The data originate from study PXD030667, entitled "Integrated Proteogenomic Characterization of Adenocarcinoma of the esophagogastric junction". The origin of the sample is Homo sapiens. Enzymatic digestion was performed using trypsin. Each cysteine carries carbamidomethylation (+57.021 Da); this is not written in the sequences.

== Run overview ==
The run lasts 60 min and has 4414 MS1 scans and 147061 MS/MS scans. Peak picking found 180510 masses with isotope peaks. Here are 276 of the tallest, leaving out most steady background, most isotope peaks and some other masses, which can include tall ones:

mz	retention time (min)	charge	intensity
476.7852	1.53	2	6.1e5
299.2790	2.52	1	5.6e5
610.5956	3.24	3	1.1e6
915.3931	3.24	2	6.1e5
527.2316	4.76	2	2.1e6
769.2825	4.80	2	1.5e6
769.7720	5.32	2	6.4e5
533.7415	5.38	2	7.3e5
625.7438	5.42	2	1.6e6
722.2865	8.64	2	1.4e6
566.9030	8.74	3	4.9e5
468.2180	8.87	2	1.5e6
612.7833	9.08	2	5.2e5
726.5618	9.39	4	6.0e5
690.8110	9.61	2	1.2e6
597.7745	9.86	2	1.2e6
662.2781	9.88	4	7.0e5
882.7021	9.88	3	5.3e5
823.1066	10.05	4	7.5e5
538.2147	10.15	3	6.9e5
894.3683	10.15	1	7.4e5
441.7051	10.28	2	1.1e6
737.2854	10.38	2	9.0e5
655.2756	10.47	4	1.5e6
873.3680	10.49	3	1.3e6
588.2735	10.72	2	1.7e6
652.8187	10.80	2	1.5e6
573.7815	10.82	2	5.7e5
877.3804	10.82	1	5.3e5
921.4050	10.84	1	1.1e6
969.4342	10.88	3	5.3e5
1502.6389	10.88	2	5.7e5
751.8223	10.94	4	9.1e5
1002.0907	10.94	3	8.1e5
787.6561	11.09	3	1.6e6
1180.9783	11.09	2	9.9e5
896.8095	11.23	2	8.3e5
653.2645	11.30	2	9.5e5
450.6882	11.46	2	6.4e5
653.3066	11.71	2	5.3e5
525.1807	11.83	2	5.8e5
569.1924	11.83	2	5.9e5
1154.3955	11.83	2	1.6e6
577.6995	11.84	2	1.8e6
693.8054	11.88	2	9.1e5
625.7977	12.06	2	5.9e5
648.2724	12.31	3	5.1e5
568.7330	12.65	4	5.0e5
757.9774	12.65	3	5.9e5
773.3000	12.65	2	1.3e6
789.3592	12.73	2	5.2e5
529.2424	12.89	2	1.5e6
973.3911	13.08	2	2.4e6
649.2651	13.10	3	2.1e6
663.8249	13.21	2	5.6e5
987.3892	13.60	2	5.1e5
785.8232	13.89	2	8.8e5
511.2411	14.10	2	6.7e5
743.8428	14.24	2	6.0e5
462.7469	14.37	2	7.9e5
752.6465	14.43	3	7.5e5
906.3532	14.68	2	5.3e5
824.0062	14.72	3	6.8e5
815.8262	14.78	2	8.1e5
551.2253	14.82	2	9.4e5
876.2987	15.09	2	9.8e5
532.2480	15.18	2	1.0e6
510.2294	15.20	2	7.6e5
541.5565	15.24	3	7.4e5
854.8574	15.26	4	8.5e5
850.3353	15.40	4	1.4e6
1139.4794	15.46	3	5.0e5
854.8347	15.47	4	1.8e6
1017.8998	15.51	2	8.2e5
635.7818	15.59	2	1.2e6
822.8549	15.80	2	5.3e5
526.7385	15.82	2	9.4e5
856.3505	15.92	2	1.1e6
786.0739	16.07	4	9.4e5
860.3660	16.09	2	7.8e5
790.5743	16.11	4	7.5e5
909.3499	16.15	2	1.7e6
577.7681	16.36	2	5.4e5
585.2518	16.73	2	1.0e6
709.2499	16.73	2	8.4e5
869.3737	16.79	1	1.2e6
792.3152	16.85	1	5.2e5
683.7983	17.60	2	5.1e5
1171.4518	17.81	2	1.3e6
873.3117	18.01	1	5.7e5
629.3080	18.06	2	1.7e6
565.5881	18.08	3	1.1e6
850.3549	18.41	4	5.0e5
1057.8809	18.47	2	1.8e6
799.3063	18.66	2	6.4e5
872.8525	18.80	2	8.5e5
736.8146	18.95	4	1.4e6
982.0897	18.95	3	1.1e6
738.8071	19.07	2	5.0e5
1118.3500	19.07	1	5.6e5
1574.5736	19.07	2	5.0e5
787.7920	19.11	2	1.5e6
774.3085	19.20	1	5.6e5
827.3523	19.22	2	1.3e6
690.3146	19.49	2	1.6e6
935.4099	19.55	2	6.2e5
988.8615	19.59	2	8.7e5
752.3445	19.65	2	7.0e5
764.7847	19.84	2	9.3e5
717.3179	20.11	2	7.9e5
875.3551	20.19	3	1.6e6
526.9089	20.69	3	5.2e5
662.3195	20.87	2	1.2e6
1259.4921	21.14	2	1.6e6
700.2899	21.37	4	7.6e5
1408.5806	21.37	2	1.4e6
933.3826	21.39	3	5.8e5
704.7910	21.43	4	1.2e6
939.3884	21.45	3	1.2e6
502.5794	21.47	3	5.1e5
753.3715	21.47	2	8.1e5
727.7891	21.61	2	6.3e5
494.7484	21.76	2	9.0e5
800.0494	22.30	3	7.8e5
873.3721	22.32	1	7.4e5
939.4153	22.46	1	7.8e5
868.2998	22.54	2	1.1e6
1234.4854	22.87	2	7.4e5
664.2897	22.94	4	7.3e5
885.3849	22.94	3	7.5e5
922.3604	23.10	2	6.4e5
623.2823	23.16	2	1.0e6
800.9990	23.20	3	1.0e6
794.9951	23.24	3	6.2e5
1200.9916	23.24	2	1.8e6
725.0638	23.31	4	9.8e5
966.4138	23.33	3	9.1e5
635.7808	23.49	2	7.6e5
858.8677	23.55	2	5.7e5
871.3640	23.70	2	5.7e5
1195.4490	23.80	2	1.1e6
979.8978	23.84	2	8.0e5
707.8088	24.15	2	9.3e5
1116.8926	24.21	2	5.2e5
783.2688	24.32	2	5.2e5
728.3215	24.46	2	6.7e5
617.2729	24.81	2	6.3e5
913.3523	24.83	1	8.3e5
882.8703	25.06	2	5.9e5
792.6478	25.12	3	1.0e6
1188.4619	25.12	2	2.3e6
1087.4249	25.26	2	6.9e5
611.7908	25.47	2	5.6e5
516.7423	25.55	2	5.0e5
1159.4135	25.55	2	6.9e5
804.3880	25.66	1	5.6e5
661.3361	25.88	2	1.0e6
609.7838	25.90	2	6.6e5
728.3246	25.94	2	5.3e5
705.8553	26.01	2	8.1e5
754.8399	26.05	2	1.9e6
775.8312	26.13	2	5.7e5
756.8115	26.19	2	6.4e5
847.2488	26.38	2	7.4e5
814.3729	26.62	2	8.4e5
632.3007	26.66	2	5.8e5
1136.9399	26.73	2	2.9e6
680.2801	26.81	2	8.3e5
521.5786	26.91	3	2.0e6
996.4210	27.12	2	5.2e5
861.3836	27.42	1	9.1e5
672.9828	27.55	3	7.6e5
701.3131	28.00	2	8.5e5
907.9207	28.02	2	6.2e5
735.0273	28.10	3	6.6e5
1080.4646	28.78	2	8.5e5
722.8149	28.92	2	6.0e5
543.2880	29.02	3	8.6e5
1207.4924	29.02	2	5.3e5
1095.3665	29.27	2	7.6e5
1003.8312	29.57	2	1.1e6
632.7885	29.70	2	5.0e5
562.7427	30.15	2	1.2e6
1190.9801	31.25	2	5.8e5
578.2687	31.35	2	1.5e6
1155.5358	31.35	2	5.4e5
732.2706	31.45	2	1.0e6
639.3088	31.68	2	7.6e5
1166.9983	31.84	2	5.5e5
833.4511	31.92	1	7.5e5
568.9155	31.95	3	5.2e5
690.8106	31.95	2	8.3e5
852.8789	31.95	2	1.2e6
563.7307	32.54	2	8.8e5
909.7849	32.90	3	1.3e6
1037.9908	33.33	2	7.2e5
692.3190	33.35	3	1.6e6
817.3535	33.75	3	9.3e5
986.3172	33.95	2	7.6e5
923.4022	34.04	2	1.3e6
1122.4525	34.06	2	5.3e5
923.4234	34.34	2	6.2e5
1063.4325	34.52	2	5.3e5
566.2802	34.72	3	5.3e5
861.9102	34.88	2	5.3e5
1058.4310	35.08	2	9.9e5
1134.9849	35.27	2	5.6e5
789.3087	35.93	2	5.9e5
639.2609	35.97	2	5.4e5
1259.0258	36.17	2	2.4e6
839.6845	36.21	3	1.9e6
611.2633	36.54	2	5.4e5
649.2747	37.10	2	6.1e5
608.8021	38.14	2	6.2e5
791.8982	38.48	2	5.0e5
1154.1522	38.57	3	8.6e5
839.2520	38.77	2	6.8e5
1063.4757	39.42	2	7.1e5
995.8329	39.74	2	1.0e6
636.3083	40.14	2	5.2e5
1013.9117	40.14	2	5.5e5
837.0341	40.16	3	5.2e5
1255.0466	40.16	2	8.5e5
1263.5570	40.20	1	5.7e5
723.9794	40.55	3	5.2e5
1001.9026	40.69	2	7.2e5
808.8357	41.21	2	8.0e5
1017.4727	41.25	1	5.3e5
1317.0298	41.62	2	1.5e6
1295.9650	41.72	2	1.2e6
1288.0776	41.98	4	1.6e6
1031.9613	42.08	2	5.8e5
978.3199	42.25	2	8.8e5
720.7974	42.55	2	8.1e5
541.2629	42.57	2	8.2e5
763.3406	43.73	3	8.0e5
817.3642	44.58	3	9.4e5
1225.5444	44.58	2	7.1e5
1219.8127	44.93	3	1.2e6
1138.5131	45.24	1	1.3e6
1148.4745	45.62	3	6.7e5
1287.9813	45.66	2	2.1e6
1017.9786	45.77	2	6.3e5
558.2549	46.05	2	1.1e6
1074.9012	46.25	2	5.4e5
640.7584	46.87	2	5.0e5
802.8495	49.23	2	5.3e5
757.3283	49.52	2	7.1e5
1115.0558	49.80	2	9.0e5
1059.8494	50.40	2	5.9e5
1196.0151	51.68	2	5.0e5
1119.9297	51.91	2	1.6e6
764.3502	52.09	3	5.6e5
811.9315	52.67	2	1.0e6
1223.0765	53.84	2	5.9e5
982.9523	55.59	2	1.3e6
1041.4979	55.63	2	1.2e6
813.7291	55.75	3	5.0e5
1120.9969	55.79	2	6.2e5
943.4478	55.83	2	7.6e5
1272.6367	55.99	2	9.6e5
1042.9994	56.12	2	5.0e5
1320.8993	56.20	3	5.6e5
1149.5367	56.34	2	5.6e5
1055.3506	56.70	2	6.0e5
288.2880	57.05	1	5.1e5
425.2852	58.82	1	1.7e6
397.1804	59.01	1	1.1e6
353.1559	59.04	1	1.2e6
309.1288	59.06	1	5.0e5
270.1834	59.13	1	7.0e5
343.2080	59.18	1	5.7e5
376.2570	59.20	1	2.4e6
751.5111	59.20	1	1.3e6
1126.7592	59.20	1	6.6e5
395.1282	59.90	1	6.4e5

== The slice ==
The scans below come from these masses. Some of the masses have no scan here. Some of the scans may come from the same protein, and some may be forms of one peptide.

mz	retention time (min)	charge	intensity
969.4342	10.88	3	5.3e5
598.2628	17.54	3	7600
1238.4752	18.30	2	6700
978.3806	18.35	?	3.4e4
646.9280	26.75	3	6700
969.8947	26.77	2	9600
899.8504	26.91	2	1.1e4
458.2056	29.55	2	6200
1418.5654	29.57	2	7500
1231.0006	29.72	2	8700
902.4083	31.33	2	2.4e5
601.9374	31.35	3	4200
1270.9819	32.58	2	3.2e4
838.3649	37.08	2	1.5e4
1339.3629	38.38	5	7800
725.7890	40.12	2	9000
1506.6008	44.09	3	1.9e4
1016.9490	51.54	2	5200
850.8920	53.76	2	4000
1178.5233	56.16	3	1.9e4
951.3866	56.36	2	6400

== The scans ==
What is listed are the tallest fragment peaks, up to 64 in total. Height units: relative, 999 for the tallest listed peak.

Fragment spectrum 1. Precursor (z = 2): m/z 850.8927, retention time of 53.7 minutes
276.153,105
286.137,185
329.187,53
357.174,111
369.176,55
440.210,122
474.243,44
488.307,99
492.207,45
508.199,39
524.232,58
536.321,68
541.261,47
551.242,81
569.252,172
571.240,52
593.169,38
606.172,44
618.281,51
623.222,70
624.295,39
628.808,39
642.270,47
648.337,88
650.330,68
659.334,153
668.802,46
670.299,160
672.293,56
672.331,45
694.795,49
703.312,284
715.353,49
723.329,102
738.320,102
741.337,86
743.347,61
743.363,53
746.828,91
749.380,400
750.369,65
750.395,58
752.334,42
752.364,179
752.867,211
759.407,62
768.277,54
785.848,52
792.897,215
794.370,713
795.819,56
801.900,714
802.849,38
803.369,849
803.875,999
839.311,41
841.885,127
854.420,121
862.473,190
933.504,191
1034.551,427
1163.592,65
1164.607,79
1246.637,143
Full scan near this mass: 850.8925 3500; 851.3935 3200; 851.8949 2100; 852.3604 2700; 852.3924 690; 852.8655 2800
Annotated peaks:
- y2+ +EK, 276.153
- y4+ +LV, 488.307
- y5+ +C, 648.337
- y6+ +T, 749.380
- y7+ +L, 862.473
- y8+ +A, 933.504
- y9+ +T, 1034.551
- y10+ +E, 1163.592
- b3+ +VGE, 286.137
- b4+ +A, 357.174
- b7+ +T(ph)ET, 768.277
- b8+ +A, 839.311
- y11-H3PO4+, 1246.637
- y12-H3PO4++, 659.334
- y14-H3PO4++, 752.364
- b5-H3PO4+, 440.210
- b6-H3PO4+, 569.252
- b7-H3PO4+, 670.299
- b8-H3PO4+, 741.337
- b9-H3PO4+, 854.420
- precursor-H3PO4++, 801.900
- precursor-H2O++, 841.885
- y14-H3PO4++ M+1, 752.867
Ranking:
1. VGEAT(ph)ETALTCLVEK - firm, 99%

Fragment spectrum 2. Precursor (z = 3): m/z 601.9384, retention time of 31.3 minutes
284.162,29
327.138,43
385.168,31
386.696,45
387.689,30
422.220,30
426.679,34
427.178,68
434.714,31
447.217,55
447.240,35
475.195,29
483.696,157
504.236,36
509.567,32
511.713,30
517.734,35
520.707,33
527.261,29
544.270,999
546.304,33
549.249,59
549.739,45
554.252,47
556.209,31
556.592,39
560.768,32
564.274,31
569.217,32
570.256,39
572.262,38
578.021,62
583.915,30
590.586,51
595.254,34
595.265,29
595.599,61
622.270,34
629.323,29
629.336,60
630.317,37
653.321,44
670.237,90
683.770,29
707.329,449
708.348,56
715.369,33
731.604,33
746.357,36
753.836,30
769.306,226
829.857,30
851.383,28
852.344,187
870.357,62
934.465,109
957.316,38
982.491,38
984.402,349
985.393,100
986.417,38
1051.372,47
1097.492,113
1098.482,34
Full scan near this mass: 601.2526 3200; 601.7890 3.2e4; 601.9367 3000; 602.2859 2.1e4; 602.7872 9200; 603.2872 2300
Annotated peaks:
- y5+, 447.217
- y6+ +P, 544.270
- y7+ +Y, 707.329
- y9+ +NI, 934.465
- b6+, 670.237
- b7+ +V, 769.306
- b8+ +T, 870.357
- b9+ +N, 984.402
- b10+ +I, 1097.492
- b10++, 549.249
- y16-NH3++, 829.857
- b6-H3PO4+, 572.262
- b8-H2O+, 852.344
- b8-H3PO4++, 386.696
- b8-H2O++, 426.679
- b8-NH3++, 427.178
- b9-H2O++, 483.696
- b11-NH3++, 622.270
- b12-H3PO4++, 630.317
Ranking:
1. KTSAS(ph)DVTNIYPGDAGK - speculative, 35%
2. KTS(ph)ASDVTNIYPGDAGK - speculative, 35%
3. KT(ph)SASDVTNIYPGDAGK - speculative, 15%

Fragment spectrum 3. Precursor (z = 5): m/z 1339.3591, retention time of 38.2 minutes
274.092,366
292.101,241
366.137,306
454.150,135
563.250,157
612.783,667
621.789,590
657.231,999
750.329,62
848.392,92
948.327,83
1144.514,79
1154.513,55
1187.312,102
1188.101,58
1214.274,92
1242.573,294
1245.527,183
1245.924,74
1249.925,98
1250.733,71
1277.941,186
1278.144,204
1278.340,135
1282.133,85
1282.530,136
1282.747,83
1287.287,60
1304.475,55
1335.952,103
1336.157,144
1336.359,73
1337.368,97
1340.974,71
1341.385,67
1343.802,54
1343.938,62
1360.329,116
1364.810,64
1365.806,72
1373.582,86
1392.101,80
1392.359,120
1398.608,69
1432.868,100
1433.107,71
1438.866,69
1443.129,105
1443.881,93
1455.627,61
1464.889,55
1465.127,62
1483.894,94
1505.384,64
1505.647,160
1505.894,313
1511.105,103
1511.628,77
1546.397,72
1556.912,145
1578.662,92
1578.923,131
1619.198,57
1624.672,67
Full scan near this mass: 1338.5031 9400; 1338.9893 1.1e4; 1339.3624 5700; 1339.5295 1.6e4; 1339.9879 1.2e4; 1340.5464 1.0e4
Annotated peaks: no ion series assigned
Ranking: none found

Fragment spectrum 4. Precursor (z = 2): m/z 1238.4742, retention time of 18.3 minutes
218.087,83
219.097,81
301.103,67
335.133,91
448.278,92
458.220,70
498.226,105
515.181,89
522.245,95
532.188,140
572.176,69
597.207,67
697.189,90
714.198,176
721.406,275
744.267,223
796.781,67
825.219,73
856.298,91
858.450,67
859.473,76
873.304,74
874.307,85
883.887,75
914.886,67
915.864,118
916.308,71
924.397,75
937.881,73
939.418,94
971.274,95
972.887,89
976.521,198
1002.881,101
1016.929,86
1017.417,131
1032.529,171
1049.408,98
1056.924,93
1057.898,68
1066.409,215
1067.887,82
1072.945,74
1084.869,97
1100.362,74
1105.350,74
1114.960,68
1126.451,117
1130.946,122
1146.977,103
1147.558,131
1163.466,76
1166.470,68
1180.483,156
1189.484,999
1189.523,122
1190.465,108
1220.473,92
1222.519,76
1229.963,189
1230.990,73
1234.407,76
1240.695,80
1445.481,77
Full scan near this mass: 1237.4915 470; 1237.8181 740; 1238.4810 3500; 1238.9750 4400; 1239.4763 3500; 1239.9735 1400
Annotated peaks:
- y4+, 448.278
- y7+ +SSV, 721.406
- y10+ +SSH, 1032.529
- y11+ +D, 1147.558
- y17++, 972.887
- b5+, 532.188
- y19-H3PO4++, 1016.929
- y19-H2O++, 1056.924
- b7-H3PO4+, 744.267
- b8-H3PO4+, 873.304
- precursor-H3PO4++, 1189.484
- precursor-NH3++, 1229.963
Ranking:
1. SEEGET(ph)EEDDQDSSHSSVTTVK - fair, 80%
2. S(ph)EEGETEEDDQDSSHSSVTTVK - speculative, 5%

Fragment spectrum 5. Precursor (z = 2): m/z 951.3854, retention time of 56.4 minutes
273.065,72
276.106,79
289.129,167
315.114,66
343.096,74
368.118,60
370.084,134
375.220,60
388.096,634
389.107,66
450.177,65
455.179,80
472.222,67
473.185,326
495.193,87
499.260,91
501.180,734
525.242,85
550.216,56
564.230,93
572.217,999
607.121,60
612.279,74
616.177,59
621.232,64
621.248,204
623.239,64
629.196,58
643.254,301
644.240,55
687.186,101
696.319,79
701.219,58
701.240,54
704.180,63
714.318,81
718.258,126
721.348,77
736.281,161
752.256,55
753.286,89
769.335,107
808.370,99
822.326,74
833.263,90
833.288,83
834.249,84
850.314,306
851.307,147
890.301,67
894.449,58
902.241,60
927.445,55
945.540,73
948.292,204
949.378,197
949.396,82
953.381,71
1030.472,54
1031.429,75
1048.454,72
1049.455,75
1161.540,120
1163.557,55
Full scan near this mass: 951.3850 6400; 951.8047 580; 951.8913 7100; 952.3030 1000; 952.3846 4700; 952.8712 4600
Annotated peaks:
- y7+, 833.263
- y8+ +D, 948.292
- b3+ +(ac)-DDD, 388.096
- b4+ +I, 501.180
- b5+ +A, 572.217
- b6+ +A, 643.254
- y2-H2O+, 289.129
- y6-H3PO4+, 621.248
- y8-H3PO4+, 850.314
- y9-H3PO4+, 949.378
- y10-H3PO4+, 1048.454
- y11-H3PO4+, 1161.540
- b3-H2O+, 370.084
- a4+, 473.185
- y10-H3PO4+ M+1, 1049.455
Ranking:
1. (ac)-DDDIAALVVDNGS(ph)GMCK - firm, 99%

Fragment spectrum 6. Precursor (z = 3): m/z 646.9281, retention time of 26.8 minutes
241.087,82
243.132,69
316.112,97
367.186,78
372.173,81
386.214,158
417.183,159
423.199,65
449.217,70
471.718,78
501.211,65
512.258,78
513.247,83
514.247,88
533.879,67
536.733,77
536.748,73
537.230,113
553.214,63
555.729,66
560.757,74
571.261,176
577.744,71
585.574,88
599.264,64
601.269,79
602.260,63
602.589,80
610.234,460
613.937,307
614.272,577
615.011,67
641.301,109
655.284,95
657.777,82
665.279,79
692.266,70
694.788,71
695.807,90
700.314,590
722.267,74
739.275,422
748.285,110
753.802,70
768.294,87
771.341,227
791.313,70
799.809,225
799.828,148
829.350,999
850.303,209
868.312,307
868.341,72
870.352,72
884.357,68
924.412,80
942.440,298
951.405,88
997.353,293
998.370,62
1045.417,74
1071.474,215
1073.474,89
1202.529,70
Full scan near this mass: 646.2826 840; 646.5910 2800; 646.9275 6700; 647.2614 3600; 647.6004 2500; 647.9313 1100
Annotated peaks:
- y4+, 386.214
- y5+ +S(ph), 553.214
- y6+ +G, 610.234
- y7+ +E, 739.275
- y8+ +E, 868.312
- y9+ +E, 997.353
- y10++ +L, 555.729
- b4+, 514.247
- b5+ +G, 571.261
- b6+ +E, 700.314
- b7+ +E, 829.350
- b8+ +L, 942.440
- b8++, 471.718
- b9+ +E, 1071.474
- b11++ +EE, 665.279
- y6-H3PO4+, 512.258
- y7-H3PO4+, 641.301
- y8-H2O+, 850.303
- b8-H2O+, 924.412
- b13-H2O++, 768.294
- precursor-H3PO4+++, 614.272
- int(EL), 243.132
- int(GEE), 316.112
- int(EEL), 372.173
Ranking:
1. RMEPGEELEEEGS(ph)PGGR - firm, 99%

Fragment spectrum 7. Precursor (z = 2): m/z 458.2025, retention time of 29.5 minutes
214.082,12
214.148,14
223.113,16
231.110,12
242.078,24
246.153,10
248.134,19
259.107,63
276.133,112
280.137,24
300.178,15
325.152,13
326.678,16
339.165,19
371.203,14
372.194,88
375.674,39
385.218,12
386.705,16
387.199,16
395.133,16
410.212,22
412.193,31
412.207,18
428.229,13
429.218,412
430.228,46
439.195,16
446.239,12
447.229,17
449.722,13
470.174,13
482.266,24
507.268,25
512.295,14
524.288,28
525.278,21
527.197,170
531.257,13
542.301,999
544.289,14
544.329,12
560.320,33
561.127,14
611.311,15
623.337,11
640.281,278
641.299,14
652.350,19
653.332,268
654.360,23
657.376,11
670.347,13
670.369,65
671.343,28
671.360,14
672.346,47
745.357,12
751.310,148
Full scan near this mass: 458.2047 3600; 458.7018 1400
Annotated peaks:
- y2+ +AR, 246.153
- y4+ +GS(ph), 470.174
- y5+ +G, 527.197
- y6+ +L, 640.281
- b2+ +FQ, 276.133
- b4+ +LG, 446.239
- y6-H3PO4+, 542.301
- y7-H3PO4+, 670.369
- y7-NH3+, 751.310
- b2-NH3+, 259.107
- b3-H2O+, 371.203
- b3-NH3+, 372.194
- b4-H2O+, 428.229
- b4-NH3+, 429.218
- int(LGGS(ph)), 395.133
Ranking:
1. FQLGGS(ph)AR - firm, 99%

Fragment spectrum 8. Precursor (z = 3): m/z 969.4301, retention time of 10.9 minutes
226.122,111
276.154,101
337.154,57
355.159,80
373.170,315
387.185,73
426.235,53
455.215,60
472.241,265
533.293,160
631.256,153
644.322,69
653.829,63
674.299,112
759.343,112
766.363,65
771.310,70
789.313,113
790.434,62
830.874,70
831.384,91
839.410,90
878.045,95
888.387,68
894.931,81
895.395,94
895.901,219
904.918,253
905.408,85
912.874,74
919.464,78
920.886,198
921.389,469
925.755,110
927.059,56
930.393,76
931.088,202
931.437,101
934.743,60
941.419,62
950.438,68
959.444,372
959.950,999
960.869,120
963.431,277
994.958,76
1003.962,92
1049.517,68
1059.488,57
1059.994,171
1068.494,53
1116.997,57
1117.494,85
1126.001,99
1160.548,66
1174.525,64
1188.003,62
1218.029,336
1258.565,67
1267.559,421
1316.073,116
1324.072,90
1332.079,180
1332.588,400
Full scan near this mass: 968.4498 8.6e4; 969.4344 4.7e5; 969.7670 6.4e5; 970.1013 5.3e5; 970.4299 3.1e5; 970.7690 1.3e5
Annotated peaks:
- y2+ +EK, 276.154
- y7+, 941.419
- y15++, 895.901
- y22++, 1267.559
- y23++ +E, 1332.079
- y23+++, 888.387
- b4+, 373.170
- b24++, 1316.073
- y22-H2O++, 1258.565
- b4-H2O+, 355.159
- precursor-H2O+++, 963.431
- int(GELS), 387.185
- y23++ M+1, 1332.588
Ranking:
1. GVSEDGELSIENPFGETFGKIQES(ph)EK - speculative, 35%

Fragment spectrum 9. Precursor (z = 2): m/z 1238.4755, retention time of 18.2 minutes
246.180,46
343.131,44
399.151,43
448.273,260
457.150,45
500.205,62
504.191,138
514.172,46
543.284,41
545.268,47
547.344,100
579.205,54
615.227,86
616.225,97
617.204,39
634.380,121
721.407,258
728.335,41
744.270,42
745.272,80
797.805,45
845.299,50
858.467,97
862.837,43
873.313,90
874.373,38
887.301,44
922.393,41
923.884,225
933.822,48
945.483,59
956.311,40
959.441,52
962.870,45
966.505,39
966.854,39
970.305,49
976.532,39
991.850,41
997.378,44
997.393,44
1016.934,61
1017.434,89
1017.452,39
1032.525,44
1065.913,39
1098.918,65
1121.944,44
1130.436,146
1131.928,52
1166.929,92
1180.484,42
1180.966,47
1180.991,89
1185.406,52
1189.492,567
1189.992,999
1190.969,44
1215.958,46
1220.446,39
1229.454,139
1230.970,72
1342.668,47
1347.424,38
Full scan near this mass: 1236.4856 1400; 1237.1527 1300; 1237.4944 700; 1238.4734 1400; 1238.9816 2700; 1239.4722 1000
Annotated peaks:
- y2+ +VK, 246.180
- y4+ +TT, 448.273
- y5+ +V, 547.344
- y6+ +S, 634.380
- y7+ +S, 721.407
- y8+ +H, 858.467
- y9+ +S, 945.483
- y10+ +S, 1032.525
- y19++, 1065.913
- y20++ +E, 1130.436
- y17-H3PO4++, 923.884
- y19-H3PO4++, 1016.934
- b5-H2O+, 514.172
- b6-H3PO4+, 615.227
- b7-H3PO4+, 744.270
- b8-H3PO4+, 873.313
- b17-H2O++, 956.311
- precursor-H3PO4++, 1189.492
- precursor-H2O++, 1229.454
- y19-H3PO4++ M+1, 1017.434
- precursor-H3PO4++ M+1, 1189.992
Ranking:
1. SEEGET(ph)EEDDQDSSHSSVTTVK - fair, 75%
2. SEEGETEEDDQDS(ph)SHSSVTTVK - speculative, 15%

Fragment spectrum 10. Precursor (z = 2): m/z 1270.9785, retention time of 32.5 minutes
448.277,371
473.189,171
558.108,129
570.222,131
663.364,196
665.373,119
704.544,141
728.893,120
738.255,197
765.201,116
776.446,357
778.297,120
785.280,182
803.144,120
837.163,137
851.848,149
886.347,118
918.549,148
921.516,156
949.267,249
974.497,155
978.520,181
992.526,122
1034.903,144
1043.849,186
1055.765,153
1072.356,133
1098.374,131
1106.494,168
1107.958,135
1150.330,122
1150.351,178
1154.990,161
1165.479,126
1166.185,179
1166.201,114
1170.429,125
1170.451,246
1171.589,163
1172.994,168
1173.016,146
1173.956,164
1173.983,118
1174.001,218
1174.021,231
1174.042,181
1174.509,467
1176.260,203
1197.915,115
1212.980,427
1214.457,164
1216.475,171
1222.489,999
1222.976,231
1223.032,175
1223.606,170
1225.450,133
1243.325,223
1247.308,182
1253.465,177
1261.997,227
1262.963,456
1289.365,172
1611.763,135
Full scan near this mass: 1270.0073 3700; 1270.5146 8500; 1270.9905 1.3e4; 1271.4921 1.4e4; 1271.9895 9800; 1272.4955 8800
Annotated peaks:
- y4+, 448.277
- y6+ +SQ, 663.364
- y7+ +L, 776.446
- y9+ +TD, 992.526
- b9+, 1176.260
- b10+ +A, 1247.308
- b21++, 1197.915
- y9-H2O+, 974.497
- b8-H3PO4+, 949.267
- precursor-H2O++, 1261.997
Ranking:
1. DS(ph)HS(ph)SEEDEASSQTDLSQTISK - speculative, 35%
2. DSHS(ph)S(ph)EEDEASSQTDLSQTISK - speculative, 30%
3. DS(ph)HSS(ph)EEDEASSQTDLSQTISK - speculative, 25%

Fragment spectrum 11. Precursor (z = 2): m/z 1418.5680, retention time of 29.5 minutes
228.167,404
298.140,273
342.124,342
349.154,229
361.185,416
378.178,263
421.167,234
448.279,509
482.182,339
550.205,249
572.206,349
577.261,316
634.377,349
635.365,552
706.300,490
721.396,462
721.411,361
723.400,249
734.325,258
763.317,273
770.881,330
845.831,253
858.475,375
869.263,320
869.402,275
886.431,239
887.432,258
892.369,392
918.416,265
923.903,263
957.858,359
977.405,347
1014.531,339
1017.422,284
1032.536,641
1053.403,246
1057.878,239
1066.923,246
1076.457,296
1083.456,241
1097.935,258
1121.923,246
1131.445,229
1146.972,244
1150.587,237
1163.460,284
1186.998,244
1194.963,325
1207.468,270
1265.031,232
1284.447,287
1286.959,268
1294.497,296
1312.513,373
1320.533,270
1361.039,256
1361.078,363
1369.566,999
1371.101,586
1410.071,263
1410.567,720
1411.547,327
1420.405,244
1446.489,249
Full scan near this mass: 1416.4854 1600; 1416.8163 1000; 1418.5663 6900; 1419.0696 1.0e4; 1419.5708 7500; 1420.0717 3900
Annotated peaks:
- y4+, 448.279
- y6+ +SV, 634.377
- y7+ +S, 721.411
- y8+ +H, 858.475
- y10+ +SS, 1032.536
- y21++, 1194.963
- b3+ +VNF, 361.185
- b5+ +SE, 577.261
- b6+ +E, 706.300
- b7+ +G, 763.317
- b8+ +E, 892.369
- b12+, 1446.489
- y10-H2O+, 1014.531
- y17-H3PO4++, 923.903
- y20-NH3++, 1121.923
- b23-H2O++, 1286.959
- precursor-H3PO4++, 1369.566
- precursor-NH3++, 1410.071
- precursor-NH3++ M+1, 1410.567
Ranking:
1. VNFSEEGET(ph)EEDDQDSSHSSVTTVK - fair, 75%
2. VNFSEEGETEEDDQDS(ph)SHSSVTTVK - speculative, 15%
3. VNFSEEGETEEDDQDSS(ph)HSSVTTVK - speculative, 10%

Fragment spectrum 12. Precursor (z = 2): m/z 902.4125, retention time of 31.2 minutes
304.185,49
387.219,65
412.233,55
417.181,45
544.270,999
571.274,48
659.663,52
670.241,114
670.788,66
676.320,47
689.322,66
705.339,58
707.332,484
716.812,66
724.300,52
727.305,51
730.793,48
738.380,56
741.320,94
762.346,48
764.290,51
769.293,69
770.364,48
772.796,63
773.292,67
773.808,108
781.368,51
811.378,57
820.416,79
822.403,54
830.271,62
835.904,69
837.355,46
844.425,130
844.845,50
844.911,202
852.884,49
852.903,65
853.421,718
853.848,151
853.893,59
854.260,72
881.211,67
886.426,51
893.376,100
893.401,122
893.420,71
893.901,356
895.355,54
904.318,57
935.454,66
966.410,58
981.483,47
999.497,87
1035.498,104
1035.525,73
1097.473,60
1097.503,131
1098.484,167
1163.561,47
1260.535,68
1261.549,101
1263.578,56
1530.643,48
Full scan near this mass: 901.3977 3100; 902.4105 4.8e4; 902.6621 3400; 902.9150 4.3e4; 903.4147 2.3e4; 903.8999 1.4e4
Annotated peaks:
- y6+, 544.270
- y7+ +Y, 707.332
- y8+ +I, 820.416
- y10+ +TN, 1035.498
- b6+, 670.241
- b10+, 1097.473
- b11+ +Y, 1260.535
- y7-H2O+, 689.322
- b9-H3PO4+, 886.426
- b10-H3PO4+, 999.497
- b12-NH3++, 670.788
- precursor-H3PO4++, 853.421
- precursor-H2O++, 893.401
- precursor-NH3++, 893.901
- b11+ M+1, 1261.549
Ranking:
1. KTSAS(ph)DVTNIYPGDAGK - tentative, 45%
2. KTS(ph)ASDVTNIYPGDAGK - speculative, 30%
3. KT(ph)SASDVTNIYPGDAGK - speculative, 15%

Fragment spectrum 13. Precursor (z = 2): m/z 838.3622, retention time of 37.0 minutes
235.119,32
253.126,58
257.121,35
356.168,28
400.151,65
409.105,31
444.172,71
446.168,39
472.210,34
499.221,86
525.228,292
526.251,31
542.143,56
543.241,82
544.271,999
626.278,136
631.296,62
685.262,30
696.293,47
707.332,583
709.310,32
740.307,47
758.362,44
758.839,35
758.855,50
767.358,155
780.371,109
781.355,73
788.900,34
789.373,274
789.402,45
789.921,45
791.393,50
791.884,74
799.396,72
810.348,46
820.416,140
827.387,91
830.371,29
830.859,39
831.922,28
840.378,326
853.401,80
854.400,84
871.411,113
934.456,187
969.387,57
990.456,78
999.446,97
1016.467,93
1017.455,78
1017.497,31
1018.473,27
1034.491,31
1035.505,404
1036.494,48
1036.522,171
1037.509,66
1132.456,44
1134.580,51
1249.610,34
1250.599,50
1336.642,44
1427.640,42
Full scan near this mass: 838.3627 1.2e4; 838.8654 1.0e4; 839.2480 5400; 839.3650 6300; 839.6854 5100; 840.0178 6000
Annotated peaks:
- y6+, 544.271
- y7+ +Y, 707.332
- y8+ +I, 820.416
- y9+ +N, 934.456
- y10+ +T, 1035.505
- y11+ +V, 1134.580
- y12+ +D, 1249.610
- y13+ +S, 1336.642
- b5+, 542.143
- b9+, 969.387
- b10+ +Y, 1132.456
- y10-H2O+, 1017.497
- y10-NH3+, 1018.473
- b4-H2O+, 409.105
- b5-H3PO4+, 444.172
- b6-H3PO4+, 543.241
- b9-H3PO4+, 871.411
- b10-H3PO4+, 1034.491
- precursor-H3PO4++, 789.373
Ranking:
1. TS(ph)ASDVTNIYPGDAGK - fair, 65%
2. T(ph)SASDVTNIYPGDAGK - speculative, 25%
3. TSAS(ph)DVTNIYPGDAGK - speculative, 10%

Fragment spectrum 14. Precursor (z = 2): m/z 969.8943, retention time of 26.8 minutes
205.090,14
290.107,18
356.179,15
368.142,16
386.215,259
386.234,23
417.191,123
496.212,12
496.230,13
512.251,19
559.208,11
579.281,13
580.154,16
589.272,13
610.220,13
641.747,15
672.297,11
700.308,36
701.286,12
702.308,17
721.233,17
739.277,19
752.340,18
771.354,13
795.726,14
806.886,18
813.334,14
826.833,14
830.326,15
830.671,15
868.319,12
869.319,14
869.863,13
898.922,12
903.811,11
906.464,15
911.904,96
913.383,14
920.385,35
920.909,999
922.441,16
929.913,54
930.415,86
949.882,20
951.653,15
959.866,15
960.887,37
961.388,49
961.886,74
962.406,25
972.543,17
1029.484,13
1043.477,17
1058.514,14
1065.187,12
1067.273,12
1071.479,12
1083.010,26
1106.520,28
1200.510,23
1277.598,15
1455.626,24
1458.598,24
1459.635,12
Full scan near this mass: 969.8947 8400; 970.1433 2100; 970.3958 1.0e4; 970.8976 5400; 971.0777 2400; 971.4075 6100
Same neutral mass as scan 6, at another charge and at about the same time. Recurring here: that scan's b6+, b9+, y4+, y7+ and y8+.
Annotated peaks:
- y4+, 386.215
- y7+ +EGS(ph), 739.277
- y8+ +E, 868.319
- b3+ +RME, 417.191
- b6+ +PGE, 700.308
- b9+ +ELE, 1071.479
- b10+ +E, 1200.510
- b4-H2O+, 496.230
- a9+, 1043.477
- precursor-H3PO4++, 920.909
- precursor-H2O++, 960.887
- precursor-NH3++, 961.388
- precursor-NH3++ M+1, 961.886
Ranking:
1. RMEPGEELEEEGS(ph)PGGR - good, 90%

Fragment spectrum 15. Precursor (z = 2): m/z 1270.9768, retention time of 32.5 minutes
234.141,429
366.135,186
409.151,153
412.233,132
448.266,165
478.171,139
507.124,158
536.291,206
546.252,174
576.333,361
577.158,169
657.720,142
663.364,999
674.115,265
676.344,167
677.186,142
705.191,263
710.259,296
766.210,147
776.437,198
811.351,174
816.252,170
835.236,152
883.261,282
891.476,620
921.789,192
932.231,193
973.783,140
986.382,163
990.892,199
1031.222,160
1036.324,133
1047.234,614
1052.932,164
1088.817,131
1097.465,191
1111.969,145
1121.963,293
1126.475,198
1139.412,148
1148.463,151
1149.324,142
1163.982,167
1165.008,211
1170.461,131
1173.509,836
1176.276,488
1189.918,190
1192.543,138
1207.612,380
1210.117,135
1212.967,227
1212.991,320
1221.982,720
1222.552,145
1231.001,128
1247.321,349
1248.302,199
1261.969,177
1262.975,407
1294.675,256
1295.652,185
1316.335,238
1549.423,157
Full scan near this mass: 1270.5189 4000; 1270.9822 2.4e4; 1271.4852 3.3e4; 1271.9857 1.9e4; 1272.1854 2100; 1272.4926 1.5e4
Annotated peaks:
- y2+ +SK, 234.141
- y5+ +QTI, 576.333
- y6+ +S, 663.364
- y7+ +L, 776.437
- y8+ +D, 891.476
- y11+ +SQT, 1207.612
- b4+, 507.124
- b5+ +S(ph), 674.115
- b8+ +EED, 1047.234
- b9+ +E, 1176.276
- b10+ +A, 1247.321
- b13+ +SSQ, 1549.423
- b15++ +TD, 883.261
- y19-NH3++, 1052.932
- b4-H3PO4+, 409.151
- b6-H3PO4+, 705.191
- b10-H3PO4+, 1149.324
- b11-H2O+, 1316.335
- b13-H2O++, 766.210
- precursor-H3PO4++, 1221.982
- precursor-H2O++, 1261.969
Ranking:
1. DS(ph)HSS(ph)EEDEASSQTDLSQTISK - fair, 65%
2. DSHS(ph)S(ph)EEDEASSQTDLSQTISK - speculative, 30%

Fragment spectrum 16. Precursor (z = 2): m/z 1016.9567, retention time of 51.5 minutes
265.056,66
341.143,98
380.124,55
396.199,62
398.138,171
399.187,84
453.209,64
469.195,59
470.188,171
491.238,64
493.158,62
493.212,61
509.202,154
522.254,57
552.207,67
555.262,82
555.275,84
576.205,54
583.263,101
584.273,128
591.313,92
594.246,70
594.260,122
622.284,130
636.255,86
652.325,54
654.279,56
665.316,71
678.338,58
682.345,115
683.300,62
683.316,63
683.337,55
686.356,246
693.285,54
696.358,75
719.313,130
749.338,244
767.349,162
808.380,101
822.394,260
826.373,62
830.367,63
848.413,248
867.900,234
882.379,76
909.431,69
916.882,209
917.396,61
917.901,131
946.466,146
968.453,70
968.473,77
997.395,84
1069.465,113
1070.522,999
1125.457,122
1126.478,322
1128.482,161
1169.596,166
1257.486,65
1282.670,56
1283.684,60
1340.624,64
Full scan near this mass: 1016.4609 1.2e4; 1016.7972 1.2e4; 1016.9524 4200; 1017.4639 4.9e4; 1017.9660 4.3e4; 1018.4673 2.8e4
Annotated peaks:
- y4+, 509.202
- y5+ +I, 622.284
- y7+ +SV, 808.380
- y8+ +T, 909.431
- y9+ +C, 1069.465
- y10+ +G, 1126.478
- y12+ +TL, 1340.624
- y16++, 916.882
- b6+, 693.285
- y16-H3PO4++, 867.900
- b7-H3PO4+, 696.358
Ranking:
1. SLPS(ph)VETLGCTSVICSDK - good, 85%
2. S(ph)LPSVETLGCTSVICSDK - speculative, 10%

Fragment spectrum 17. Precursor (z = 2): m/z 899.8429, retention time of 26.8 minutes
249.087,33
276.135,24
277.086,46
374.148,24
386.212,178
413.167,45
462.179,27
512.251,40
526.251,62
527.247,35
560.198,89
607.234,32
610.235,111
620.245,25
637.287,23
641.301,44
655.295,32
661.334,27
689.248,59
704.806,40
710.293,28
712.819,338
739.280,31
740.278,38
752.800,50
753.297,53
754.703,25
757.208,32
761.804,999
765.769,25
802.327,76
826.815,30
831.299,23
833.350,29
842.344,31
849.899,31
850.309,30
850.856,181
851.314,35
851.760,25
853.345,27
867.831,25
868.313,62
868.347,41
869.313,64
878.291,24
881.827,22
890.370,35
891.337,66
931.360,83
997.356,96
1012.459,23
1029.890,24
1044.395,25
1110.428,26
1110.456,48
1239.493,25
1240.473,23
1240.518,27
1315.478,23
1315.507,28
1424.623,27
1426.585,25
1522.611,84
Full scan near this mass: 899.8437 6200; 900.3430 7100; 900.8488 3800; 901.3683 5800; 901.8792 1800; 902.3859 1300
Against scan 6, this peptide measures about 140.09 Da lighter. The peaks in common include scan 6's y4+, y6+, y7+, y8+ and y9+. Shifted by that mass: scan 6's b7+ to 689.248 (b6+ here).
Annotated peaks:
- y4+, 386.212
- y6+ +GS(ph), 610.235
- y7+ +E, 739.280
- y8+ +E, 868.313
- y9+ +E, 997.356
- y10+ +L, 1110.456
- y11+ +E, 1239.493
- y11++, 620.245
- y14+ +PGE, 1522.611
- y14++, 761.804
- b2+ +M(ox)E, 277.086
- b5+ +PGE, 560.198
- b6+ +E, 689.248
- b7+ +L, 802.327
- b8+ +E, 931.360
- y6-H3PO4+, 512.251
- y7-H3PO4+, 641.301
- y8-H2O+, 850.309
- y10-H3PO4+, 1012.459
- y14-H3PO4+, 1424.623
- y14-H3PO4++, 712.819
- y14-H2O++, 752.800
- y14-NH3++, 753.297
- b12-H3PO4+, 1315.507
- a2+, 249.087
- precursor-H3PO4++, 850.856
- precursor-NH3++, 891.337
- int(EPGE), 413.167
- int(PGEEL), 526.251
- int(PGEELE), 655.295
- y8+ M+1, 869.313
Ranking:
1. M(ox)EPGEELEEEGS(ph)PGGR - firm, 99%

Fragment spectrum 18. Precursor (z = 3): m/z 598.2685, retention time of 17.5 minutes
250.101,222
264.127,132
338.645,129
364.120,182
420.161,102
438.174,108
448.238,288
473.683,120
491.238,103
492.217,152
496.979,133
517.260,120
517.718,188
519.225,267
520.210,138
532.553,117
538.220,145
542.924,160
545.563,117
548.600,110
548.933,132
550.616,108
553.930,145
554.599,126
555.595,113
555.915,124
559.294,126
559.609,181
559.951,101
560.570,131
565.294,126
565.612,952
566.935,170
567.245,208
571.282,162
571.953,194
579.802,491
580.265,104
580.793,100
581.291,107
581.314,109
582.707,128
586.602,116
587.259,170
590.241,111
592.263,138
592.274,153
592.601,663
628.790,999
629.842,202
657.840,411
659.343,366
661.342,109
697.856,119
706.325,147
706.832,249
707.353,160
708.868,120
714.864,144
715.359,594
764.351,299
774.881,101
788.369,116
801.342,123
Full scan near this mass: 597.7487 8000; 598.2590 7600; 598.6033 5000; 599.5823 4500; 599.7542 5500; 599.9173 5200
Annotated peaks:
- y8++, 448.238
- y10++ +PS(ph), 580.265
- y11++ +P, 628.790
- y13++ +GV, 706.832
- b4+, 438.174
- y11-H3PO4++, 579.802
- y13-H3PO4++, 657.840
- y14-H3PO4++, 714.864
- b3-NH3+, 364.120
- b4-H2O+, 420.161
- b5-H2O+, 519.225
- b5-NH3+, 520.210
- b15-NH3++, 801.342
- precursor-H3PO4+++, 565.612
- precursor-H2O+++, 592.274
- precursor-NH3+++, 592.601
Ranking:
1. EHNGVPPS(ph)PDRAPPSR - fair, 80%
2. EHNGVPPSPDRAPPS(ph)R - speculative, 10%

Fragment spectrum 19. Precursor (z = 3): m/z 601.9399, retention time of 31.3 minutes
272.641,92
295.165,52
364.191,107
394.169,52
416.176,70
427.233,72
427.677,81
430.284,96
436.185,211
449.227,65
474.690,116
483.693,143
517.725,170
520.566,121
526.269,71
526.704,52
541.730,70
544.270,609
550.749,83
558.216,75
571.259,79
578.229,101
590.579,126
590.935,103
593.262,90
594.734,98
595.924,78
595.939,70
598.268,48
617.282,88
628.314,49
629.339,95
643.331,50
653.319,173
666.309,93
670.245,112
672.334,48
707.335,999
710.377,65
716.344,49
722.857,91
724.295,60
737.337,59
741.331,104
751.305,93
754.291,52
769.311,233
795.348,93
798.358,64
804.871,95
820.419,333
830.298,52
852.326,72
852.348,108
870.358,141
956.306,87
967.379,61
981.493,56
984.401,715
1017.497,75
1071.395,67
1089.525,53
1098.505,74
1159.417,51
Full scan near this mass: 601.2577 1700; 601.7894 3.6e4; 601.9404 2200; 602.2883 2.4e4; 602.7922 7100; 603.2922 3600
Annotated peaks:
- y6+, 544.270
- y6++, 272.641
- y7+ +Y, 707.335
- y8+ +I, 820.419
- b6+, 670.245
- b7+ +V, 769.311
- b8+ +T, 870.358
- b9+ +N, 984.401
- y10-H2O+, 1017.497
- b7-H2O+, 751.305
- b8-H2O+, 852.348
- b9-NH3+, 967.379
- b14-H3PO4++, 716.344
- precursor-H2O+++, 595.939
Ranking:
1. KTS(ph)ASDVTNIYPGDAGK - tentative, 40%
2. KTSAS(ph)DVTNIYPGDAGK - speculative, 30%
3. KT(ph)SASDVTNIYPGDAGK - speculative, 20%

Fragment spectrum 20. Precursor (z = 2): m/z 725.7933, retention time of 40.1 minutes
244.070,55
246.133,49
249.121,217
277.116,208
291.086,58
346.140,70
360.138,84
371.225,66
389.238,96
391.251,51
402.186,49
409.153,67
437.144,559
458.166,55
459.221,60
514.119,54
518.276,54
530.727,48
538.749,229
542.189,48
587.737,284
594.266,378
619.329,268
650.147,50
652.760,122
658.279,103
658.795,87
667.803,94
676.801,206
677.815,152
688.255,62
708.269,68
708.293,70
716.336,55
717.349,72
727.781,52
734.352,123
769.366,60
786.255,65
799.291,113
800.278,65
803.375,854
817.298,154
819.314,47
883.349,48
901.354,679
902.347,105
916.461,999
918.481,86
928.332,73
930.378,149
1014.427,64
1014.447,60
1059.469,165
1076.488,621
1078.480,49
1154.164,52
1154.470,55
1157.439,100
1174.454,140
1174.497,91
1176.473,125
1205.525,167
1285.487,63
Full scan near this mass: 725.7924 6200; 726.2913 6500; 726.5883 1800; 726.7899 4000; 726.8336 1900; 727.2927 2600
Annotated peaks:
- y3+ +ELK, 389.238
- y4+ +E, 518.276
- y5+ +T, 619.329
- y6+ +D, 734.352
- y7+ +S(ph), 901.354
- y8+ +L, 1014.447
- y9+ +C, 1174.454
- y9++, 587.737
- b2+ +FE, 277.116
- b3+ +C, 437.144
- y3-H2O+, 371.225
- y6-H2O+, 716.336
- y7-H3PO4+, 803.375
- y7-H2O+, 883.349
- y7-H3PO4++, 402.186
- y8-H3PO4+, 916.461
- y9-H3PO4+, 1076.488
- y9-NH3+, 1157.439
- y9-H3PO4++, 538.749
- y10-H3PO4+, 1205.525
- y10-H2O+, 1285.487
- a2+, 249.121
- a3+, 409.153
- precursor-H3PO4++, 676.801
- int(TEE), 360.138
Ranking:
1. FECLS(ph)DTEELK - firm, 99%

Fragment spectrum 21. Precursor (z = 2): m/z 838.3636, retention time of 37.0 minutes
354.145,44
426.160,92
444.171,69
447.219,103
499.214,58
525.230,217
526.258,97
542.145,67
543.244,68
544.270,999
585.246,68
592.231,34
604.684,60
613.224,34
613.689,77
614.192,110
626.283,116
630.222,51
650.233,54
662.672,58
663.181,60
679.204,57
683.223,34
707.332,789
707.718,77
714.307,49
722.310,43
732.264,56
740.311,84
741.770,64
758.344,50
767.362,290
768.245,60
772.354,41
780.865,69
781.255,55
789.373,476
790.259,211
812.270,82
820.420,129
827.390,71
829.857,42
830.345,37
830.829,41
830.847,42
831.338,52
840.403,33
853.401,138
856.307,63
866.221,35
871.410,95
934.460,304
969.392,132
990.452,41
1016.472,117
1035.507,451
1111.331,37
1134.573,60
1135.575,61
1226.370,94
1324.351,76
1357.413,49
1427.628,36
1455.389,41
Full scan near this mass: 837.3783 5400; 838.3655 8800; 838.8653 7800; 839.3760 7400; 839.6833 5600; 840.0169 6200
Annotated peaks:
- y5+, 447.219
- y6+ +P, 544.270
- y7+ +Y, 707.332
- y8+ +I, 820.420
- y9+ +N, 934.460
- y10+ +T, 1035.507
- y11+ +V, 1134.573
- b5+, 542.145
- b8+ +VTN, 856.307
- b9+ +I, 969.392
- y6-H2O+, 526.258
- b5-H3PO4+, 444.171
- b6-H3PO4+, 543.244
- b9-H3PO4+, 871.410
- precursor-H3PO4++, 789.373
- precursor-NH3++, 829.857
- y11+ M+1, 1135.575
Ranking:
1. TSAS(ph)DVTNIYPGDAGK - tentative, 45%
2. TS(ph)ASDVTNIYPGDAGK - speculative, 30%
3. T(ph)SASDVTNIYPGDAGK - speculative, 15%

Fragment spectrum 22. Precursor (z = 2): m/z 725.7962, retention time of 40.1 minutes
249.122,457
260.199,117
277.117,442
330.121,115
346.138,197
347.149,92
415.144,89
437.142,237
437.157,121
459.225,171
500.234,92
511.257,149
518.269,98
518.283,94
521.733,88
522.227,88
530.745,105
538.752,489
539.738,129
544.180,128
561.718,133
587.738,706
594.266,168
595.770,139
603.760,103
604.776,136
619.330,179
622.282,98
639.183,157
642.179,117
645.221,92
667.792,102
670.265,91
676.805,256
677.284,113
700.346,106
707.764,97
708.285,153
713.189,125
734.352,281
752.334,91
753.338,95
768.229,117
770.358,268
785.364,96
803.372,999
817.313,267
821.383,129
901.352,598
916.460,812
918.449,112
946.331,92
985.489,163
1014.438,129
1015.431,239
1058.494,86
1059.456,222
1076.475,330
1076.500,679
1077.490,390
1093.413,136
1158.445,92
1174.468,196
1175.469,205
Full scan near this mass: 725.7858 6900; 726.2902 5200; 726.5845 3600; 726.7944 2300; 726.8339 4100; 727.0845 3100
The same precursor as scan 20 and at about the same time. Recurring here: that scan's b3+, y4+, y5+, y6+, y7+, y8+, y9+ and y9++.
Annotated peaks:
- y2+ +LK, 260.199
- y4+ +EE, 518.283
- y5+ +T, 619.330
- y6+ +D, 734.352
- y7+ +S(ph), 901.352
- y8+ +L, 1014.438
- y9+ +C, 1174.468
- y9++, 587.738
- b2+ +FE, 277.117
- b3+ +C, 437.142
- y7-H3PO4+, 803.372
- y8-H3PO4+, 916.460
- y9-H3PO4+, 1076.500
- y9-H3PO4++, 538.752
- b9-H3PO4+, 1093.413
- a2+, 249.122
- precursor-H3PO4++, 676.805
- y9+ M+1, 1175.469
Ranking:
1. FECLS(ph)DTEELK - firm, 98%

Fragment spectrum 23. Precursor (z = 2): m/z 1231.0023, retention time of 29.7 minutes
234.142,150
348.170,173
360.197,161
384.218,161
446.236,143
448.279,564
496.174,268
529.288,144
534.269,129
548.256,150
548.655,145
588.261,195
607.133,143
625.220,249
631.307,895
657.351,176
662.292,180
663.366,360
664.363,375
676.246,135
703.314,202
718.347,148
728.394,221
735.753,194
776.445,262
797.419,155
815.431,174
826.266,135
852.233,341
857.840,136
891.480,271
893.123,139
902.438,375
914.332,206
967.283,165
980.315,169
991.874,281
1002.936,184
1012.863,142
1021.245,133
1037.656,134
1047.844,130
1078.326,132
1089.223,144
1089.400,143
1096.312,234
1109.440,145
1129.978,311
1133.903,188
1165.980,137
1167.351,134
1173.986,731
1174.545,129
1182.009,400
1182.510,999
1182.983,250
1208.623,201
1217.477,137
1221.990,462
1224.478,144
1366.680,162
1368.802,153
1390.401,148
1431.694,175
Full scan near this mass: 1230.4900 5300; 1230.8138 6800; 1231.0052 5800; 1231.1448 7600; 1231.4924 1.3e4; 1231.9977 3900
Annotated peaks:
- y2+ +SK, 234.142
- y4+ +TI, 448.279
- y6+ +SQ, 663.366
- y7+ +L, 776.445
- y8+ +D, 891.480
- y20++, 1129.978
- b7+, 852.233
- b8+ +D, 967.283
- b9+ +E, 1096.312
- b10+ +A, 1167.351
- b5-H3PO4+, 496.174
- b6-H3PO4+, 625.220
- precursor-H3PO4++, 1182.009
- precursor-H2O++, 1221.990
- precursor-H3PO4++ M+1, 1182.510
Ranking:
1. DSHS(ph)SEEDEASSQTDLSQTISK - tentative, 40%
2. DS(ph)HSSEEDEASSQTDLSQTISK - speculative, 30%
3. DSHSS(ph)EEDEASSQTDLSQTISK - speculative, 25%

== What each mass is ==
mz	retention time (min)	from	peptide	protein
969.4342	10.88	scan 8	GVSEDGELSIENPFGETFGKIQES(ph)EK (only a guess)	LEMD3, if the peptide is right
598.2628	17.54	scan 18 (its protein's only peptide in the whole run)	EHNGVPPS(ph)PDRAPPSR (site uncertain)	KDF1 (or a close relative) (rests on one peptide)
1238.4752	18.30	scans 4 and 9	SEEGET(ph)EEDDQDSSHSSVTTVK (site uncertain)	TOR1AIP1
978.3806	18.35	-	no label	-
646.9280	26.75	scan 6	RMEPGEELEEEGS(ph)PGGR	C11orf68
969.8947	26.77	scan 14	RMEPGEELEEEGS(ph)PGGR	C11orf68
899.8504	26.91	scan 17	M(ox)EPGEELEEEGS(ph)PGGR	C11orf68
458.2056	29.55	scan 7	FQLGGS(ph)AR	C11orf68
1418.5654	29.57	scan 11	VNFSEEGET(ph)EEDDQDSSHSSVTTVK (site uncertain)	TOR1AIP1
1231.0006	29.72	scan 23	DSHS(ph)SEEDEASSQTDLSQTISK (site uncertain)	TOR1AIP1
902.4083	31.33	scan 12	KTSAS(ph)DVTNIYPGDAGK (site uncertain)	RAB3GAP1
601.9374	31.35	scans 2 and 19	KTS(ph)ASDVTNIYPGDAGK (site uncertain)	RAB3GAP1
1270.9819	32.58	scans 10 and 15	DS(ph)HSS(ph)EEDEASSQTDLSQTISK (site uncertain)	TOR1AIP1
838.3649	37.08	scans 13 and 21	TS(ph)ASDVTNIYPGDAGK (site uncertain)	RAB3GAP1
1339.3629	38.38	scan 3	no label	-
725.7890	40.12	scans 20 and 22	FECLS(ph)DTEELK	RAB3GAP1
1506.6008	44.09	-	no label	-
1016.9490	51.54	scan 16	SLPS(ph)VETLGCTSVICSDK (site uncertain)	ATP2A2 (or a close relative)
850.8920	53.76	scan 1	VGEAT(ph)ETALTCLVEK	ATP2A2 (or a close relative)
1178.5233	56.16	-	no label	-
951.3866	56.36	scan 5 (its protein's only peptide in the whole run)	(ac)-DDDIAALVVDNGS(ph)GMCK	ACTB (rests on one peptide)

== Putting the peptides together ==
- Scans 1 and 16: 2 peptides of Sarcoplasmic/endoplasmic reticulum calcium ATPase 2 (ATP2A2, P16615). These scans cover residues 335-352 and 437-451 of its 1042 residues. Each could also come from a close relative.
- Scans 2, 12, 13, 19, 20, 21 and 22: 3 peptides of Rab3 GTPase-activating protein catalytic subunit (RAB3GAP1, Q15042). These scans cover residues 535-551 and 586-596 of its 981 residues.
- Scans 4, 9, 10, 11, 15 and 23: 3 peptides of Torsin-1A-interacting protein 1 (TOR1AIP1, Q5JTV8). These scans cover residues 153-174 and 212-236 of its 583 residues.
- Scans 6, 7, 14 and 17: 3 peptides of UPF0696 protein C11orf68 (C11orf68, Q9H3H3). These scans cover residues 41-57 and 271-278 of its 292 residues.